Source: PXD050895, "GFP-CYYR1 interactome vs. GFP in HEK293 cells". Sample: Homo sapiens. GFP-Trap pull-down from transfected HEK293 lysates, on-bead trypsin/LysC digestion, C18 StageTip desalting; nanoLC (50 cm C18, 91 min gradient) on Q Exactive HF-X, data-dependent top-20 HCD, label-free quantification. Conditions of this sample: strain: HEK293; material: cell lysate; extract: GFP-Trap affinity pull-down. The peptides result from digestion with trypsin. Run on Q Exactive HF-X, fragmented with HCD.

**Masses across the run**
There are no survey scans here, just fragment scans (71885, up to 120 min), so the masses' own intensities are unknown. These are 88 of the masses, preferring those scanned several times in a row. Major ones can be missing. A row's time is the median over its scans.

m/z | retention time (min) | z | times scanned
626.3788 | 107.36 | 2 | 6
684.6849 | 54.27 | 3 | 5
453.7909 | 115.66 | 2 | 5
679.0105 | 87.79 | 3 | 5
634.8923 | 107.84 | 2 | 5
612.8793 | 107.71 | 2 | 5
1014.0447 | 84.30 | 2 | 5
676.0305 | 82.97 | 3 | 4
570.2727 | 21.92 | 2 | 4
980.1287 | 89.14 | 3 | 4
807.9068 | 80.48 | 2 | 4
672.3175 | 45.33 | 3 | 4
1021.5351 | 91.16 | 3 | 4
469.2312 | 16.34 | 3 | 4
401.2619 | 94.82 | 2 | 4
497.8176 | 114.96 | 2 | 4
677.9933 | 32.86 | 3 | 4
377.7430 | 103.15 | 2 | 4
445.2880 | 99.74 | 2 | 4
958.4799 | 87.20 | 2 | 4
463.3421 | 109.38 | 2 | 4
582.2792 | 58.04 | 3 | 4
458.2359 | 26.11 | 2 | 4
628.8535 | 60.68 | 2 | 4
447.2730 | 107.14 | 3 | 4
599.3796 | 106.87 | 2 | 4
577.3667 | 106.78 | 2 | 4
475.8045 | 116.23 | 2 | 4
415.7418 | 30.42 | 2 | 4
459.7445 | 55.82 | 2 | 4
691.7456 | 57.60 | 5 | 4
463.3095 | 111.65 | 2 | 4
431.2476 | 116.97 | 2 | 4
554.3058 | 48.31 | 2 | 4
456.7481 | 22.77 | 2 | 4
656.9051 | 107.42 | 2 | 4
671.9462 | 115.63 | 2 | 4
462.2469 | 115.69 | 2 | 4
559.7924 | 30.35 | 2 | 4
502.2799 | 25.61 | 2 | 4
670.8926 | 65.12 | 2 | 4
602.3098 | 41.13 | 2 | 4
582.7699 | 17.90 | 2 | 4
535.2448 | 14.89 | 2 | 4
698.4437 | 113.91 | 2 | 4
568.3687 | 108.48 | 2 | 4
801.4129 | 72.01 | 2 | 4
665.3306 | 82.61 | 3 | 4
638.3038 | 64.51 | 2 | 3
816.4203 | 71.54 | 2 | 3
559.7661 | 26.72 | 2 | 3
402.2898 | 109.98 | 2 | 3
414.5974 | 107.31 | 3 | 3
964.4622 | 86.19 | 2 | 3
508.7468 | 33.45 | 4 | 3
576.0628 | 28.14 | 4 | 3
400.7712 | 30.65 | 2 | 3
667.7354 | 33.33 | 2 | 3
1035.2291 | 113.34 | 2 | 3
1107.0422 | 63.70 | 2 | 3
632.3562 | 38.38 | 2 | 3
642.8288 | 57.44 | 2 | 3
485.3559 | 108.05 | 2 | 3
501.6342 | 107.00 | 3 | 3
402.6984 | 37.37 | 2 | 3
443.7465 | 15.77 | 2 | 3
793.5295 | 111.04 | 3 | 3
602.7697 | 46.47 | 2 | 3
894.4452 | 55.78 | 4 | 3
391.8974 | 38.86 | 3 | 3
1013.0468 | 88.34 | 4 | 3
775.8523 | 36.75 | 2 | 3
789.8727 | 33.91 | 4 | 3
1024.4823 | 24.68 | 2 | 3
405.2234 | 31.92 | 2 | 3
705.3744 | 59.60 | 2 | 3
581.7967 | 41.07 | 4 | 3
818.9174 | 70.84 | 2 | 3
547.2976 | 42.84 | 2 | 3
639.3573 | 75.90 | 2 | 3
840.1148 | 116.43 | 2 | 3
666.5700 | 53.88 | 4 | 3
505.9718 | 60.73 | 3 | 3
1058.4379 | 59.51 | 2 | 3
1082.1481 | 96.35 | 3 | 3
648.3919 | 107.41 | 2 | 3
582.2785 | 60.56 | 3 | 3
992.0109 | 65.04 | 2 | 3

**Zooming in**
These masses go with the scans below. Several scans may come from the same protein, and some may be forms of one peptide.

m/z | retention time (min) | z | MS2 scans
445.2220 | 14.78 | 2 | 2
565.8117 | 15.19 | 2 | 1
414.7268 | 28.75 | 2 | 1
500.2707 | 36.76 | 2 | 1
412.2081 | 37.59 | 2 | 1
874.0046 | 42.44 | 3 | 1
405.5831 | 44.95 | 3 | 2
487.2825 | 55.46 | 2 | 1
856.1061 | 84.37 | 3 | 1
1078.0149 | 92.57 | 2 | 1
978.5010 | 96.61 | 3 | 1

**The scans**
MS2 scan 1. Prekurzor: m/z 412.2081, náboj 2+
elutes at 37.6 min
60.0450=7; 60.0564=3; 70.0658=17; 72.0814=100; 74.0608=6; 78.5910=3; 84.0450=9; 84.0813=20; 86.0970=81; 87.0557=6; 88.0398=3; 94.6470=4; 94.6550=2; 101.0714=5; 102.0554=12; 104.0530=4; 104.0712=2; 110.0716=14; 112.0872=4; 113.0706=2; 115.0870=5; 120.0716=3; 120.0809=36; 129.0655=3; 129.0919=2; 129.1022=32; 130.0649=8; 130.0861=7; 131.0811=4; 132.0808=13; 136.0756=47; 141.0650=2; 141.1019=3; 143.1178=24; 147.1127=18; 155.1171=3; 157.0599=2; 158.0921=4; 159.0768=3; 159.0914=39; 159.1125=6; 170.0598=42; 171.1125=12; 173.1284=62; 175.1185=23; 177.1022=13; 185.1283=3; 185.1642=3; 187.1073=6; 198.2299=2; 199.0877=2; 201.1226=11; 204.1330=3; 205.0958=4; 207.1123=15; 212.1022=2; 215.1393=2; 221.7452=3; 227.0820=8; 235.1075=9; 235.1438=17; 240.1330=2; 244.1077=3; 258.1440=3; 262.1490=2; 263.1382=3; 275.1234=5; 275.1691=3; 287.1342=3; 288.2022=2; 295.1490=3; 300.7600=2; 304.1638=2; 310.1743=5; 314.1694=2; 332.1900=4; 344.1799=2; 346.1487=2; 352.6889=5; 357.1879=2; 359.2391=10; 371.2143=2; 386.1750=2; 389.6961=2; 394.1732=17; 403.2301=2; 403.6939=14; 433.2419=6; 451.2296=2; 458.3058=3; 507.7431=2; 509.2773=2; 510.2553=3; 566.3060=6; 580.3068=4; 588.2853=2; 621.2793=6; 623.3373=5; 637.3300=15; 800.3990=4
Marked peaks: {"147.11": "y1 +K", "275.17": "y2 +Q", "332.19": "y3 +G", "433.24": "y4 +T", "580.31": "y5 +F", "637.33": "y6 +G", "244.11": "b2 +WG", "129.10": "y1-H2O", "130.09": "y1-NH3", "258.14": "y2-NH3", "403.69": "precursor-NH3++", "74.06": "imm. T", "84.05": "imm. Q-NH3", "84.08": "imm. K-NH3", "101.07": "imm. Q", "120.08": "imm. F", "159.09": "imm. W"}
ID: WGFTGQK (firm, 99%)

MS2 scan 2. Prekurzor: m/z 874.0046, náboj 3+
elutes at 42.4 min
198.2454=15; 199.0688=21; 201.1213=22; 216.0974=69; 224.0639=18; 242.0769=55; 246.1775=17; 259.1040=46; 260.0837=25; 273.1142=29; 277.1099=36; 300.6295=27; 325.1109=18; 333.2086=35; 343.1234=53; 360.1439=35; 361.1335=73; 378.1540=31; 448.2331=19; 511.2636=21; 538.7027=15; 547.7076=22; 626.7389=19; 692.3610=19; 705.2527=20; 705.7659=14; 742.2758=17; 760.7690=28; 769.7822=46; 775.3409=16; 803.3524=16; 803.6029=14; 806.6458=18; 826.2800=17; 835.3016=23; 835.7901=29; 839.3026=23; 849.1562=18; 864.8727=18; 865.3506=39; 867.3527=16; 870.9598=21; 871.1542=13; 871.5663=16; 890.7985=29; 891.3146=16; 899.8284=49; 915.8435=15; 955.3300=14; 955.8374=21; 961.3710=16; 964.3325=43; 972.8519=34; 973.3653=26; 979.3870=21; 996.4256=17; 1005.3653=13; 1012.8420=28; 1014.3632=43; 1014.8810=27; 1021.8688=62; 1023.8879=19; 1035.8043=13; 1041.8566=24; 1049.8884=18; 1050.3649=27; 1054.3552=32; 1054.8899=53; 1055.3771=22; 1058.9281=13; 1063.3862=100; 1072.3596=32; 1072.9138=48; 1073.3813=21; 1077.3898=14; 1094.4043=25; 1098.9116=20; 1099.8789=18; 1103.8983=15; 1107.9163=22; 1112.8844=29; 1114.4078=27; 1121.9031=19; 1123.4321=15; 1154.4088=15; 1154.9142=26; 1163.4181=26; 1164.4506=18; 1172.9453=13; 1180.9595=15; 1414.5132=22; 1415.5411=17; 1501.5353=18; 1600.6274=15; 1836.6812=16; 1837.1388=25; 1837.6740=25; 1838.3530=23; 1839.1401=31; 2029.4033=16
Marked peaks: {"277.11": "y3 +NGS", "378.15": "y4 +T", "979.39": "b8", "1094.40": "b9 +D", "547.71": "b9++", "705.25": "b12++ +GEE", "769.78": "b13++ +E", "835.30": "b14++ +M", "899.83": "b15++ +E", "964.33": "b16++ +E", "1021.87": "b17++ +D", "1072.36": "b18++ +T", "1121.90": "b19++ +V", "259.10": "y3-H2O", "260.08": "y3-NH3", "360.14": "y4-H2O", "361.13": "y4-NH3", "511.26": "b4-H3PO4", "961.37": "b8-H2O", "996.43": "b9-H3PO4", "1077.39": "b9-NH3", "538.70": "b9-H2O++", "760.77": "b13-H2O++", "826.28": "b14-H2O++", "891.31": "b15-NH3++", "955.33": "b16-H2O++", "955.84": "b16-NH3++", "972.85": "b17-H3PO4++", "1012.84": "b17-H2O++", "1063.39": "b18-H2O++", "1072.91": "b19-H3PO4++", "1123.43": "b20-H3PO4++", "1163.42": "b20-H2O++", "273.11": "internal TNG"}
ID: ERRS(ph)GPTDDGEEEMEEDTVTNGS (fair, 65%); else ERRSGPT(ph)DDGEEEMEEDTVTNGS (speculative, 20%); else something else (speculative, 15%)
Same sequence; the site is what is uncertain.

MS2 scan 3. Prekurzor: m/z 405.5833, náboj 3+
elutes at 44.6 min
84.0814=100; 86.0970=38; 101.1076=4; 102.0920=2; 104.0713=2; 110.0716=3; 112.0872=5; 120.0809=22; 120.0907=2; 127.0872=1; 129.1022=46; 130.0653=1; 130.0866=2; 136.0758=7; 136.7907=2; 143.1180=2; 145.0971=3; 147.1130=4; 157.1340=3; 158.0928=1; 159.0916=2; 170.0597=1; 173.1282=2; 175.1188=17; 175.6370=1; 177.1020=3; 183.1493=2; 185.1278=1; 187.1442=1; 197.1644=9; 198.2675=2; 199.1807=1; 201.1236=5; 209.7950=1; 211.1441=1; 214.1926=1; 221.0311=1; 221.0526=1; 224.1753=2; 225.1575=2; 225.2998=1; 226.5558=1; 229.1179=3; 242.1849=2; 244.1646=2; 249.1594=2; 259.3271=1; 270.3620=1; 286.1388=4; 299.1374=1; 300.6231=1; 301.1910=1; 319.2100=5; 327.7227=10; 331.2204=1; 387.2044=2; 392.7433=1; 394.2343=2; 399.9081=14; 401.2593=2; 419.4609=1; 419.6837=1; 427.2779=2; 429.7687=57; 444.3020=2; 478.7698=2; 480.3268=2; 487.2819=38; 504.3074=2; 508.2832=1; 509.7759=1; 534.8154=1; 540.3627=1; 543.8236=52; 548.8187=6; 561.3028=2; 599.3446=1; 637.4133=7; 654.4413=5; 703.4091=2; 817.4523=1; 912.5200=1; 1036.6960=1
Marked peaks: {"175.12": "y1 +R", "331.22": "y2 +R", "444.30": "y3 +L", "654.44": "y5 +PL", "327.72": "y5++", "401.26": "y6++ +F", "429.77": "y7++ +G", "487.28": "y8++ +D", "543.82": "y9++ +L", "242.18": "b2 +KL", "561.30": "b5 +DGF", "158.09": "y1-NH3", "427.28": "y3-NH3", "540.36": "y4-NH3", "637.41": "y5-NH3", "319.21": "y5-NH3++", "392.74": "y6-NH3++", "478.77": "y8-NH3++", "534.82": "y9-H2O++", "224.18": "b2-H2O", "225.16": "b2-NH3", "101.11": "a1", "214.19": "a2", "399.91": "precursor-NH3+++", "183.15": "internal PL-CO", "201.12": "internal LD-CO", "211.14": "internal PL", "229.12": "internal LD", "286.14": "internal LDG", "480.33": "internal PLLR", "84.08": "imm. K-NH3", "86.10": "imm. L/I", "112.09": "imm. R-NH3", "120.08": "imm. F"}
ID: KLDGFPLLRR (firm, 99%)

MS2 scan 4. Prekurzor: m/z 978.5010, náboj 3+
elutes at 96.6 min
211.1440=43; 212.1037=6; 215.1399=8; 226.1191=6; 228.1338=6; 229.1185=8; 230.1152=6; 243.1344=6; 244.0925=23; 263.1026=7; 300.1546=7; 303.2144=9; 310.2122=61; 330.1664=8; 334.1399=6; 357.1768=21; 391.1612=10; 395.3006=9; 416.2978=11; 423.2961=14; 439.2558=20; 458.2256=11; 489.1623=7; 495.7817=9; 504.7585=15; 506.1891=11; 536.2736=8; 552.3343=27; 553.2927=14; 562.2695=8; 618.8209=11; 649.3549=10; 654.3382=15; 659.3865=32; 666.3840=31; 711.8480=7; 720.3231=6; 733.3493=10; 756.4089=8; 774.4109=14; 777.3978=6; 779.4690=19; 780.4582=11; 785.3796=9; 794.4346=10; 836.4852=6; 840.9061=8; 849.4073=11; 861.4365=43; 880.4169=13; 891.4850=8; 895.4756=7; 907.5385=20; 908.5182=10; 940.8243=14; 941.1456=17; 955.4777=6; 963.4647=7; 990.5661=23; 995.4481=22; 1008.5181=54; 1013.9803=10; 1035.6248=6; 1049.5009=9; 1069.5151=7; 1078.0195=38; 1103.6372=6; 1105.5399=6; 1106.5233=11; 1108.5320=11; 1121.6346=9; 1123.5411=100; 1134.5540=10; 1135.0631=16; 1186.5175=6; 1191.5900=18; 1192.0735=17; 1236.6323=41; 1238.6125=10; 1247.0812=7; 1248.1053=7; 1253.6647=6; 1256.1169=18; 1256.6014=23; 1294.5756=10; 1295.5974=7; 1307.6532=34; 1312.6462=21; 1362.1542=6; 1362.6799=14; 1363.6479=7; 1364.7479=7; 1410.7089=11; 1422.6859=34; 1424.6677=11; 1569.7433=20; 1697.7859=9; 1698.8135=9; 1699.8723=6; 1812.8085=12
Marked peaks: {"303.21": "y2 +RK", "416.30": "y3 +I", "659.39": "y5 +NE", "774.41": "y6 +D", "861.44": "y7 +S", "1008.52": "y8 +F", "504.76": "y8++", "1123.54": "y9 +D", "562.27": "y9++", "1236.63": "y10 +I", "618.82": "y10++", "1307.65": "y11 +A", "654.34": "y11++", "1422.69": "y12 +D", "711.85": "y12++", "1569.74": "y13 +F", "785.38": "y13++", "1697.79": "y14 +Q", "849.41": "y14++", "1812.81": "y15 +D", "963.46": "y16++ +L", "1013.98": "y17++ +T", "1049.50": "y18++ +A", "1078.02": "y19++ +G", "1134.55": "y20++ +L", "1191.59": "y21++ +N", "1256.12": "y22++ +E", "1312.65": "y23++ +I", "1362.15": "y24++ +V", "1410.71": "y25++ +P", "211.14": "b2 +IP", "310.21": "b3 +V", "423.30": "b4 +I", "552.33": "b5 +E", "666.38": "b6 +N", "779.47": "b7 +L", "836.49": "b8 +G", "907.54": "b9 +A", "1121.63": "b11 +TL", "1364.75": "b13 +DQ", "756.41": "y6-H2O", "1105.54": "y9-H2O", "1106.52": "y9-NH3", "840.91": "y14-NH3++", "1069.52": "y19-NH3++", "1247.08": "y22-H2O++", "649.35": "b6-NH3", "990.57": "b10-H2O", "1103.64": "b11-H2O", "395.30": "a4", "212.10": "internal GAT-H2O", "215.14": "internal TL", "228.13": "internal NL", "229.12": "internal LD", "230.12": "internal GAT", "243.13": "internal IE", "244.09": "internal EN", "263.10": "internal FD", "300.15": "internal DAI", "330.17": "internal TLD", "334.14": "internal FDA", "357.18": "internal IEN", "391.16": "internal DQF", "439.26": "internal PVIE", "458.23": "internal TLDQ", "506.19": "internal DQFD", "1135.06": "y20++ 13C"}
ID: IPVIENLGATLDQFDAIDFSDNEIRK (firm, 99%)

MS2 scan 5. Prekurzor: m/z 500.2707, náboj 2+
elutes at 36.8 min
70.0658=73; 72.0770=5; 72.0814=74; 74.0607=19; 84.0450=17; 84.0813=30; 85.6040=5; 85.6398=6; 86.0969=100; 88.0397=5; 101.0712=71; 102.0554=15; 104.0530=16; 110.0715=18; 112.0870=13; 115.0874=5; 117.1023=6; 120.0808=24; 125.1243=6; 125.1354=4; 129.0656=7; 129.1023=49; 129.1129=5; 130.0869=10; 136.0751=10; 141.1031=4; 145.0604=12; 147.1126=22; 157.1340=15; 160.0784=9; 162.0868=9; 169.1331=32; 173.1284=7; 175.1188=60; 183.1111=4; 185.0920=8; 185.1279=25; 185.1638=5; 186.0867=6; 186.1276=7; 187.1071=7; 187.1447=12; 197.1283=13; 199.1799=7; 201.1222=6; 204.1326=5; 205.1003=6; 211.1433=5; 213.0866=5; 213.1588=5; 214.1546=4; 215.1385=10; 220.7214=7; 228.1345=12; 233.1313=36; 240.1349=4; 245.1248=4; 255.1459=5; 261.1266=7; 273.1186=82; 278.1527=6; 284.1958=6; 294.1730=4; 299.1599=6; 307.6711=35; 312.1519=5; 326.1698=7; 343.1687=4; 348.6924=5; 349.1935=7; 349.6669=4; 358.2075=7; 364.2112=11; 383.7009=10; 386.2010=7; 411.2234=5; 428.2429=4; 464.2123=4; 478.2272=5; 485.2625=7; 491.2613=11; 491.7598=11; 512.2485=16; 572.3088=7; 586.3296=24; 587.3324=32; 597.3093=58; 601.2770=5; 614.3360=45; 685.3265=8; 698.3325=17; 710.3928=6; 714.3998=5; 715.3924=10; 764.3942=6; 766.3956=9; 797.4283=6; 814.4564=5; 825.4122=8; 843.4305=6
Marked peaks: {"175.12": "y1 +R", "614.34": "y5", "307.67": "y5++", "364.21": "y6++ +I", "428.24": "y7++ +Q", "145.06": "b2 +SG", "273.12": "b3 +Q", "386.20": "b4 +I", "348.69": "b7++ +PGR", "825.41": "b8 +E", "597.31": "y5-NH3", "299.16": "y5-NH3++", "710.39": "y6-NH3", "245.12": "a3", "358.21": "a4", "797.43": "a8", "491.26": "precursor-H2O++", "491.76": "precursor-NH3++", "343.17": "internal GRE", "70.07": "imm. P", "84.05": "imm. E-H2O", "86.10": "imm. L/I", "101.07": "imm. Q", "102.06": "imm. E", "112.09": "imm. R-NH3", "129.11": "imm. R"}
ID: SGQIPGRER (good, 95%)

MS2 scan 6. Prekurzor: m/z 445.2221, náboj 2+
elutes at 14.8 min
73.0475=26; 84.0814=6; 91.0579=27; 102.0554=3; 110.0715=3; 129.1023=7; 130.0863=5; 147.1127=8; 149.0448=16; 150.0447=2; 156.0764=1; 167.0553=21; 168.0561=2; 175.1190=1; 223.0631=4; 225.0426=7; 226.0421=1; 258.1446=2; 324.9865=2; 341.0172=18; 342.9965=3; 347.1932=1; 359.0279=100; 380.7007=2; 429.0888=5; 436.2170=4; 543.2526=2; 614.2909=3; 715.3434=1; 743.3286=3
Marked peaks: {"147.11": "y1 +K", "347.19": "y3 +AE", "380.70": "y6++ +RQE", "543.25": "b4", "614.29": "b5 +A", "743.33": "b6 +E", "129.10": "y1-H2O", "130.09": "y1-NH3", "258.14": "y2-H2O", "102.06": "a1", "436.22": "precursor-H2O++", "84.08": "imm. K-NH3"}
ID: ERQEAEK (good, 90%)

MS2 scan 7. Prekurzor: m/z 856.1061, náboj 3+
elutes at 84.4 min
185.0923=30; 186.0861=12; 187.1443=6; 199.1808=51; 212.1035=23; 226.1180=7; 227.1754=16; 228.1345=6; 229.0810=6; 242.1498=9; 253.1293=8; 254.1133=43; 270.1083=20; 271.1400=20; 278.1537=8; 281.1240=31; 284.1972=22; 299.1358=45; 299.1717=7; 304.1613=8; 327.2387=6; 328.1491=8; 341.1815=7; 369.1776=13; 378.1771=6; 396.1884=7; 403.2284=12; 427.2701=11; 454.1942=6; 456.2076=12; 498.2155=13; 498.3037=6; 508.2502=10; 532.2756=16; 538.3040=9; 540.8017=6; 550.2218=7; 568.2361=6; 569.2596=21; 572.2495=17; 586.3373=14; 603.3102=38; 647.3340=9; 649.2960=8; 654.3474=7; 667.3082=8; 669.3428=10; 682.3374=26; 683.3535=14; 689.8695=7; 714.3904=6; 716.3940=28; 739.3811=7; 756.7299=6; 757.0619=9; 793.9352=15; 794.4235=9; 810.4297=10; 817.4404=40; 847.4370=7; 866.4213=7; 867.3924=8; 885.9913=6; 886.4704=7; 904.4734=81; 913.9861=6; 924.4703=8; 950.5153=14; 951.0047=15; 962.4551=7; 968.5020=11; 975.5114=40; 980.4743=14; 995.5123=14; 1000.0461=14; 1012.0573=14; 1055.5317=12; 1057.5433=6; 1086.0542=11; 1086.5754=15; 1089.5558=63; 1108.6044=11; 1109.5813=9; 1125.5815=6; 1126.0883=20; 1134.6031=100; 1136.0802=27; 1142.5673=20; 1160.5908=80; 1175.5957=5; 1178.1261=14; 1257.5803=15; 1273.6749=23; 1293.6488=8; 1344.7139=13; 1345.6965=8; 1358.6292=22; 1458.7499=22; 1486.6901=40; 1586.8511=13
Marked peaks: {"304.16": "y2 +ER", "403.23": "y3 +V", "532.28": "y4 +E", "603.31": "y5 +A", "716.39": "y6 +L", "817.44": "y7 +T", "904.47": "y8 +S", "975.51": "y9 +A", "1089.56": "y10 +N", "1160.59": "y11 +A", "1273.67": "y12 +I", "1344.71": "y13 +A", "1458.75": "y14 +N", "1586.85": "y15 +K", "793.94": "y15++", "885.99": "y17++ +AI", "950.52": "y18++ +E", "1000.05": "y19++ +V", "1057.54": "y20++ +D", "1086.05": "y21++ +G", "1134.60": "y22++ +P", "1178.13": "y23++ +S", "212.10": "b3 +GGP", "299.14": "b4 +S", "396.19": "b5 +P", "568.24": "b7 +GD", "667.31": "b8 +V", "867.39": "b10 +EA", "980.47": "b11 +I", "1293.65": "b14 +KNA", "647.33": "b14++", "739.38": "b16++ +IA", "886.47": "y8-H2O", "1142.57": "y11-H2O", "1125.58": "y22-H2O++", "1126.09": "y22-NH3++", "281.12": "b4-H2O", "378.18": "b5-H2O", "550.22": "b7-H2O", "649.30": "b8-H2O", "962.46": "b11-H2O", "271.14": "a4", "185.09": "internal PS", "186.09": "internal NA", "270.11": "internal PGD", "299.17": "internal NAI", "369.18": "internal PGDV", "427.27": "internal AIKN", "454.19": "internal PSPGD", "569.26": "internal PGDVEA"}
ID: GGPSPGDVEAIKNAIANASTLAEVER (firm, 99%)

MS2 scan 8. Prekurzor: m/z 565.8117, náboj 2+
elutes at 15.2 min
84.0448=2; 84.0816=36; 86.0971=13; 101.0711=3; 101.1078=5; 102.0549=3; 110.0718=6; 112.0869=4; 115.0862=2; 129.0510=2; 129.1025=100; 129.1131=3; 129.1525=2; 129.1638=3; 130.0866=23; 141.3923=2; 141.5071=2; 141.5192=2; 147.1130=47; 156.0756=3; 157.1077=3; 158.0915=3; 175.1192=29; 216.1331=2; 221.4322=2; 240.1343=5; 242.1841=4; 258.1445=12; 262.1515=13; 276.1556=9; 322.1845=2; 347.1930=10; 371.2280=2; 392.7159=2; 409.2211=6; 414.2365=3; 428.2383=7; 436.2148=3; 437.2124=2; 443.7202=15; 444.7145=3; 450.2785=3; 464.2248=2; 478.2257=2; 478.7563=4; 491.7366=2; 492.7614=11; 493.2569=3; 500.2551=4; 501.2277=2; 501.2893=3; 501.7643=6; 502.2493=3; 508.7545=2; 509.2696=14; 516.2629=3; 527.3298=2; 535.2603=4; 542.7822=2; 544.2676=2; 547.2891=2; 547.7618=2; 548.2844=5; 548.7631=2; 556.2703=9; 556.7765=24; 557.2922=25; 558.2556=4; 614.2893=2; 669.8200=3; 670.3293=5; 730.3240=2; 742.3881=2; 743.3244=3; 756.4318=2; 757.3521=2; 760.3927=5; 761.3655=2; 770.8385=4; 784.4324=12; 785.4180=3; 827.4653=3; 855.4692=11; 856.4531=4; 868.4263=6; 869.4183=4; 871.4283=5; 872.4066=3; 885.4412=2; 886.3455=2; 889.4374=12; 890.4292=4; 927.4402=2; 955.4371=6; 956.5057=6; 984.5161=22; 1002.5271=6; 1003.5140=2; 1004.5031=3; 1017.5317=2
Against scan 6, the neutral mass is about 241.18 Da heavier. The peaks in common include that scan's y1 and y3. Shifted by that mass: that scan's b4 to 784.43 (b6 here), b5 to 855.47 (b7 here), b6 to 984.52 (b8 here).
Marked peaks: {"147.11": "y1 +K", "276.16": "y2 +E", "347.19": "y3 +A", "760.39": "y6 +RQE", "889.44": "y7 +E", "1017.53": "y8 +K", "509.27": "y8++", "242.18": "b2 +LK", "371.23": "b3 +E", "527.33": "b4 +R", "784.43": "b6 +QE", "392.72": "b6++", "855.47": "b7 +A", "428.24": "b7++", "984.52": "b8 +E", "492.76": "b8++", "129.10": "y1-H2O", "130.09": "y1-NH3", "258.14": "y2-H2O", "742.39": "y6-H2O", "871.43": "y7-H2O", "872.41": "y7-NH3", "436.21": "y7-H2O++", "756.43": "a6", "84.04": "imm. E-H2O", "84.08": "imm. K-NH3", "86.10": "imm. L/I", "101.07": "imm. Q", "101.11": "imm. K", "102.05": "imm. E", "112.09": "imm. R-NH3", "129.11": "imm. R"}
ID: LKERQEAEK (firm, 99%)

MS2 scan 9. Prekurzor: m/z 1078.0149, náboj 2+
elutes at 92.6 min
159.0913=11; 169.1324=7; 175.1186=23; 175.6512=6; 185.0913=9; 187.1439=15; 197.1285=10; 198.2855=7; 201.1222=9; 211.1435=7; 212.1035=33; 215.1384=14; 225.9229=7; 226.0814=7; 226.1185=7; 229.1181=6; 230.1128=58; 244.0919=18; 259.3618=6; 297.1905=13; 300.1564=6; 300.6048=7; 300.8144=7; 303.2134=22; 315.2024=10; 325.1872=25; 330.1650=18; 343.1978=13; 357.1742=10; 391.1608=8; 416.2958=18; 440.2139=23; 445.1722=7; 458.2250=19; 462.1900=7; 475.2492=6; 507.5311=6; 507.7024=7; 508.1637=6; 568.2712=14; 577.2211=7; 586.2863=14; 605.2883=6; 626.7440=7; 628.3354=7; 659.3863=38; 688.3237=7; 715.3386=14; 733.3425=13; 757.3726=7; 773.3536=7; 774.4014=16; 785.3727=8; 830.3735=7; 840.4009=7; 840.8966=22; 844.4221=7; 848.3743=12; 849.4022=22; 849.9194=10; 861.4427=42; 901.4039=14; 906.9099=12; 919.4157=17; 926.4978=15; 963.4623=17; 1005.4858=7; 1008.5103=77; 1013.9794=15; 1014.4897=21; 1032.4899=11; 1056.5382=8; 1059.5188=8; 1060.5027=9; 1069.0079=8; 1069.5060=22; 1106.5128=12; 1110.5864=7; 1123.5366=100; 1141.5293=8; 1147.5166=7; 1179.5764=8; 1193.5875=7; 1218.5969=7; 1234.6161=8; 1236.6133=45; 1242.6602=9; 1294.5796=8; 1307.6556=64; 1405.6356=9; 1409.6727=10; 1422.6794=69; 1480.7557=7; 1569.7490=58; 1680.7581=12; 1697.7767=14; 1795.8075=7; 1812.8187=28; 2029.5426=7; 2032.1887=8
Relative to scan 4, the neutral mass is about 778.47 Da lighter. Shared peaks include scan 4's y11, y12, y13, y13++, y14++, y15, y16++ and y17++. Shifted by that mass: scan 4's b13 to 586.29 (b6 here).
Marked peaks: {"303.21": "y2 +RK", "416.30": "y3 +I", "659.39": "y5 +NE", "774.40": "y6 +D", "861.44": "y7 +S", "1008.51": "y8 +F", "1123.54": "y9 +D", "1236.61": "y10 +I", "1307.66": "y11 +A", "1422.68": "y12 +D", "1569.75": "y13 +F", "785.37": "y13++", "849.40": "y14++ +Q", "1812.82": "y15 +D", "906.91": "y15++", "963.46": "y16++ +L", "1013.98": "y17++ +T", "230.11": "b3 +GAT", "343.20": "b4 +L", "458.23": "b5 +D", "586.29": "b6 +Q", "733.34": "b7 +F", "848.37": "b8 +D", "919.42": "b9 +A", "1032.49": "b10 +I", "1147.52": "b11 +D", "1294.58": "b12 +F", "757.37": "y6-NH3", "844.42": "y7-NH3", "1106.51": "y9-NH3", "1218.60": "y10-H2O", "1405.64": "y12-NH3", "1680.76": "y14-NH3", "840.40": "y14-H2O++", "840.90": "y14-NH3++", "1795.81": "y15-NH3", "1005.49": "y17-NH3++", "212.10": "b3-H2O", "325.19": "b4-H2O", "440.21": "b5-H2O", "568.27": "b6-H2O", "715.34": "b7-H2O", "830.37": "b8-H2O", "901.40": "b9-H2O", "1014.49": "b10-H2O", "315.20": "a4", "1069.01": "precursor-H2O++", "1069.51": "precursor-NH3++", "187.14": "internal TL-CO", "197.13": "internal TL-H2O", "201.12": "internal LD-CO", "215.14": "internal TL", "229.12": "internal LD", "244.09": "internal DQ", "300.16": "internal DAI", "330.17": "internal TLD", "357.17": "internal LDQ", "391.16": "internal DQF"}
ID: GATLDQFDAIDFSDNEIRK (firm, 99%)

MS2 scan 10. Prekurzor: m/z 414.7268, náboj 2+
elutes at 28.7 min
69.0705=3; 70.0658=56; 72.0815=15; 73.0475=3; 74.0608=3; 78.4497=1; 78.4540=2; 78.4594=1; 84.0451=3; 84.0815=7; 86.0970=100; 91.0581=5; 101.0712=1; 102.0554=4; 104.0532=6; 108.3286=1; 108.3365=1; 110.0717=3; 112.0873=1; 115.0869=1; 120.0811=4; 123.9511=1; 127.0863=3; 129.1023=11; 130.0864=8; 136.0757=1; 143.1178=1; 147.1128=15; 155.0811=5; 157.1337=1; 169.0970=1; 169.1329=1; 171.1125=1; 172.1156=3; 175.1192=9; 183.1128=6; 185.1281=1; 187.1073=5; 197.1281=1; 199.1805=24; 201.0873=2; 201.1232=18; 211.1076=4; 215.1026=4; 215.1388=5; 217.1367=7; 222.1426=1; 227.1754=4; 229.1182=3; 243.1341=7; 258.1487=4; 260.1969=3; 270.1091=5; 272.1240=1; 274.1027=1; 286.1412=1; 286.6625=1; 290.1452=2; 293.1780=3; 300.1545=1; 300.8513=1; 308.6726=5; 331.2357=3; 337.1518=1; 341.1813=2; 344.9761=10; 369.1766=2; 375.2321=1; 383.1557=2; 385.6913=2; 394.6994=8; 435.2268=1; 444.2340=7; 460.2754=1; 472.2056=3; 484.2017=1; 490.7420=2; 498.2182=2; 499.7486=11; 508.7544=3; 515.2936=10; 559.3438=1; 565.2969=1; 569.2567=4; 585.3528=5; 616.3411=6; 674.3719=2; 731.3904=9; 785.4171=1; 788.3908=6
Marked peaks: {"147.11": "y1 +K", "260.20": "y2 +I", "331.24": "y3 +A", "460.28": "y4 +E", "559.34": "y5 +V", "674.37": "y6 +D", "731.39": "y7 +G", "155.08": "b2 +PG", "270.11": "b3 +D", "369.18": "b4 +V", "498.22": "b5 +E", "569.26": "b6 +A", "129.10": "y1-H2O", "130.09": "y1-NH3", "127.09": "a2", "341.18": "a4", "157.13": "internal AI-CO", "185.13": "internal AI", "187.11": "internal DV-CO", "201.09": "internal EA", "201.12": "internal VE-CO", "211.11": "internal VE-H2O", "215.10": "internal DV", "229.12": "internal VE", "272.12": "internal GDV", "300.15": "internal VEA", "70.07": "imm. P", "72.08": "imm. V", "84.05": "imm. E-H2O", "84.08": "imm. K-NH3", "86.10": "imm. L/I", "102.06": "imm. E"}
ID: PGDVEAIK (good, 95%)

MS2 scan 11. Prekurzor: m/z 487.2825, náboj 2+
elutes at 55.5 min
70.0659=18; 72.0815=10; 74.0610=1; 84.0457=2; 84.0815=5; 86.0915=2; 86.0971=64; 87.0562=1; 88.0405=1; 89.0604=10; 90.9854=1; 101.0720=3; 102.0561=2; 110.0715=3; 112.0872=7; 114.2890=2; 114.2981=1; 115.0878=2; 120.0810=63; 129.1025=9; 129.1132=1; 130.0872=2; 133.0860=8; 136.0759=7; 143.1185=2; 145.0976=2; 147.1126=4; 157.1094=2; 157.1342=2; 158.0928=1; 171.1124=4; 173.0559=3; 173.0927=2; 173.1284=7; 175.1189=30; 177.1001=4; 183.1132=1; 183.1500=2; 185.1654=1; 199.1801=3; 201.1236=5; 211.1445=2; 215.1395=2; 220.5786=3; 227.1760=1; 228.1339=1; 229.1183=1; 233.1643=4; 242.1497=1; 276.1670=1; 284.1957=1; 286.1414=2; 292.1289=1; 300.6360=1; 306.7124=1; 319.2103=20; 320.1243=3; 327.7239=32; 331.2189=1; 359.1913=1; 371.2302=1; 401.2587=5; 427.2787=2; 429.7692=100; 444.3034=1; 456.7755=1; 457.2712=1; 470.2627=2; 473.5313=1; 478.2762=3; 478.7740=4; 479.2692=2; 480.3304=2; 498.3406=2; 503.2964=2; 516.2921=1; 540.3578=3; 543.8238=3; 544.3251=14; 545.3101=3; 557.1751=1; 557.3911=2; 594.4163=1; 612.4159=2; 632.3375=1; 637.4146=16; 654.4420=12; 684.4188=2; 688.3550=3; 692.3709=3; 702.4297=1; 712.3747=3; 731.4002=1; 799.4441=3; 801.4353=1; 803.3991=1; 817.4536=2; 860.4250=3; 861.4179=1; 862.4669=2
Against scan 3, the neutral mass is about 241.18 Da lighter. The peaks in common include that scan's y1, y2, y3, y5, y5++, y6++ and y7++. Shifted by that mass: that scan's b5 to 320.12 (b3 here).
Marked peaks: {"175.12": "y1 +R", "331.22": "y2 +R", "444.30": "y3 +L", "557.39": "y4 +L", "654.44": "y5 +P", "327.72": "y5++", "401.26": "y6++ +F", "429.77": "y7++ +G", "173.06": "b2 +DG", "320.12": "b3 +F", "799.44": "b7", "157.11": "y1-H2O", "158.09": "y1-NH3", "427.28": "y3-NH3", "540.36": "y4-NH3", "637.41": "y5-NH3", "319.21": "y5-NH3++", "88.04": "a1", "292.13": "a3", "478.28": "precursor-H2O++", "478.77": "precursor-NH3++", "183.15": "internal PL-CO", "199.18": "internal LL-CO", "211.14": "internal PL", "227.18": "internal LL", "480.33": "internal PLLR", "70.07": "imm. P", "86.10": "imm. L/I", "112.09": "imm. R-NH3", "120.08": "imm. F", "129.11": "imm. R"}
ID: DGFPLLRR (firm, 99%)

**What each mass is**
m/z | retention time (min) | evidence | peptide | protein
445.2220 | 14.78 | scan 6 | ERQEAEK | SNRPA1
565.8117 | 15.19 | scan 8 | LKERQEAEK | SNRPA1
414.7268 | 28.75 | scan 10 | PGDVEAIK | SNRPA1
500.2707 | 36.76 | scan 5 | SGQIPGRER | SNRPA1
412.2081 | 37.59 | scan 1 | WGFTGQK | UGGT1
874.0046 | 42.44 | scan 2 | ERRS(ph)GPTDDGEEEMEEDTVTNGS (site uncertain) | SNRPA1
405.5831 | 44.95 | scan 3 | KLDGFPLLRR | SNRPA1
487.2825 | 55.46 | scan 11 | DGFPLLRR | SNRPA1
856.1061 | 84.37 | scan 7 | GGPSPGDVEAIKNAIANASTLAEVER | SNRPA1
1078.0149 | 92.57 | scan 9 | GATLDQFDAIDFSDNEIRK | SNRPA1
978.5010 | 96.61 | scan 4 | IPVIENLGATLDQFDAIDFSDNEIRK | SNRPA1

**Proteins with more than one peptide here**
- Scans 2, 3, 4, 5, 6, 7, 8, 9, 10 and 11: 10 peptides of U2 small nuclear ribonucleoprotein A' (SNRPA1, P09661). These scans cover residues 31-65, 152-160, 194-219 and 226-255 of its 255 residues.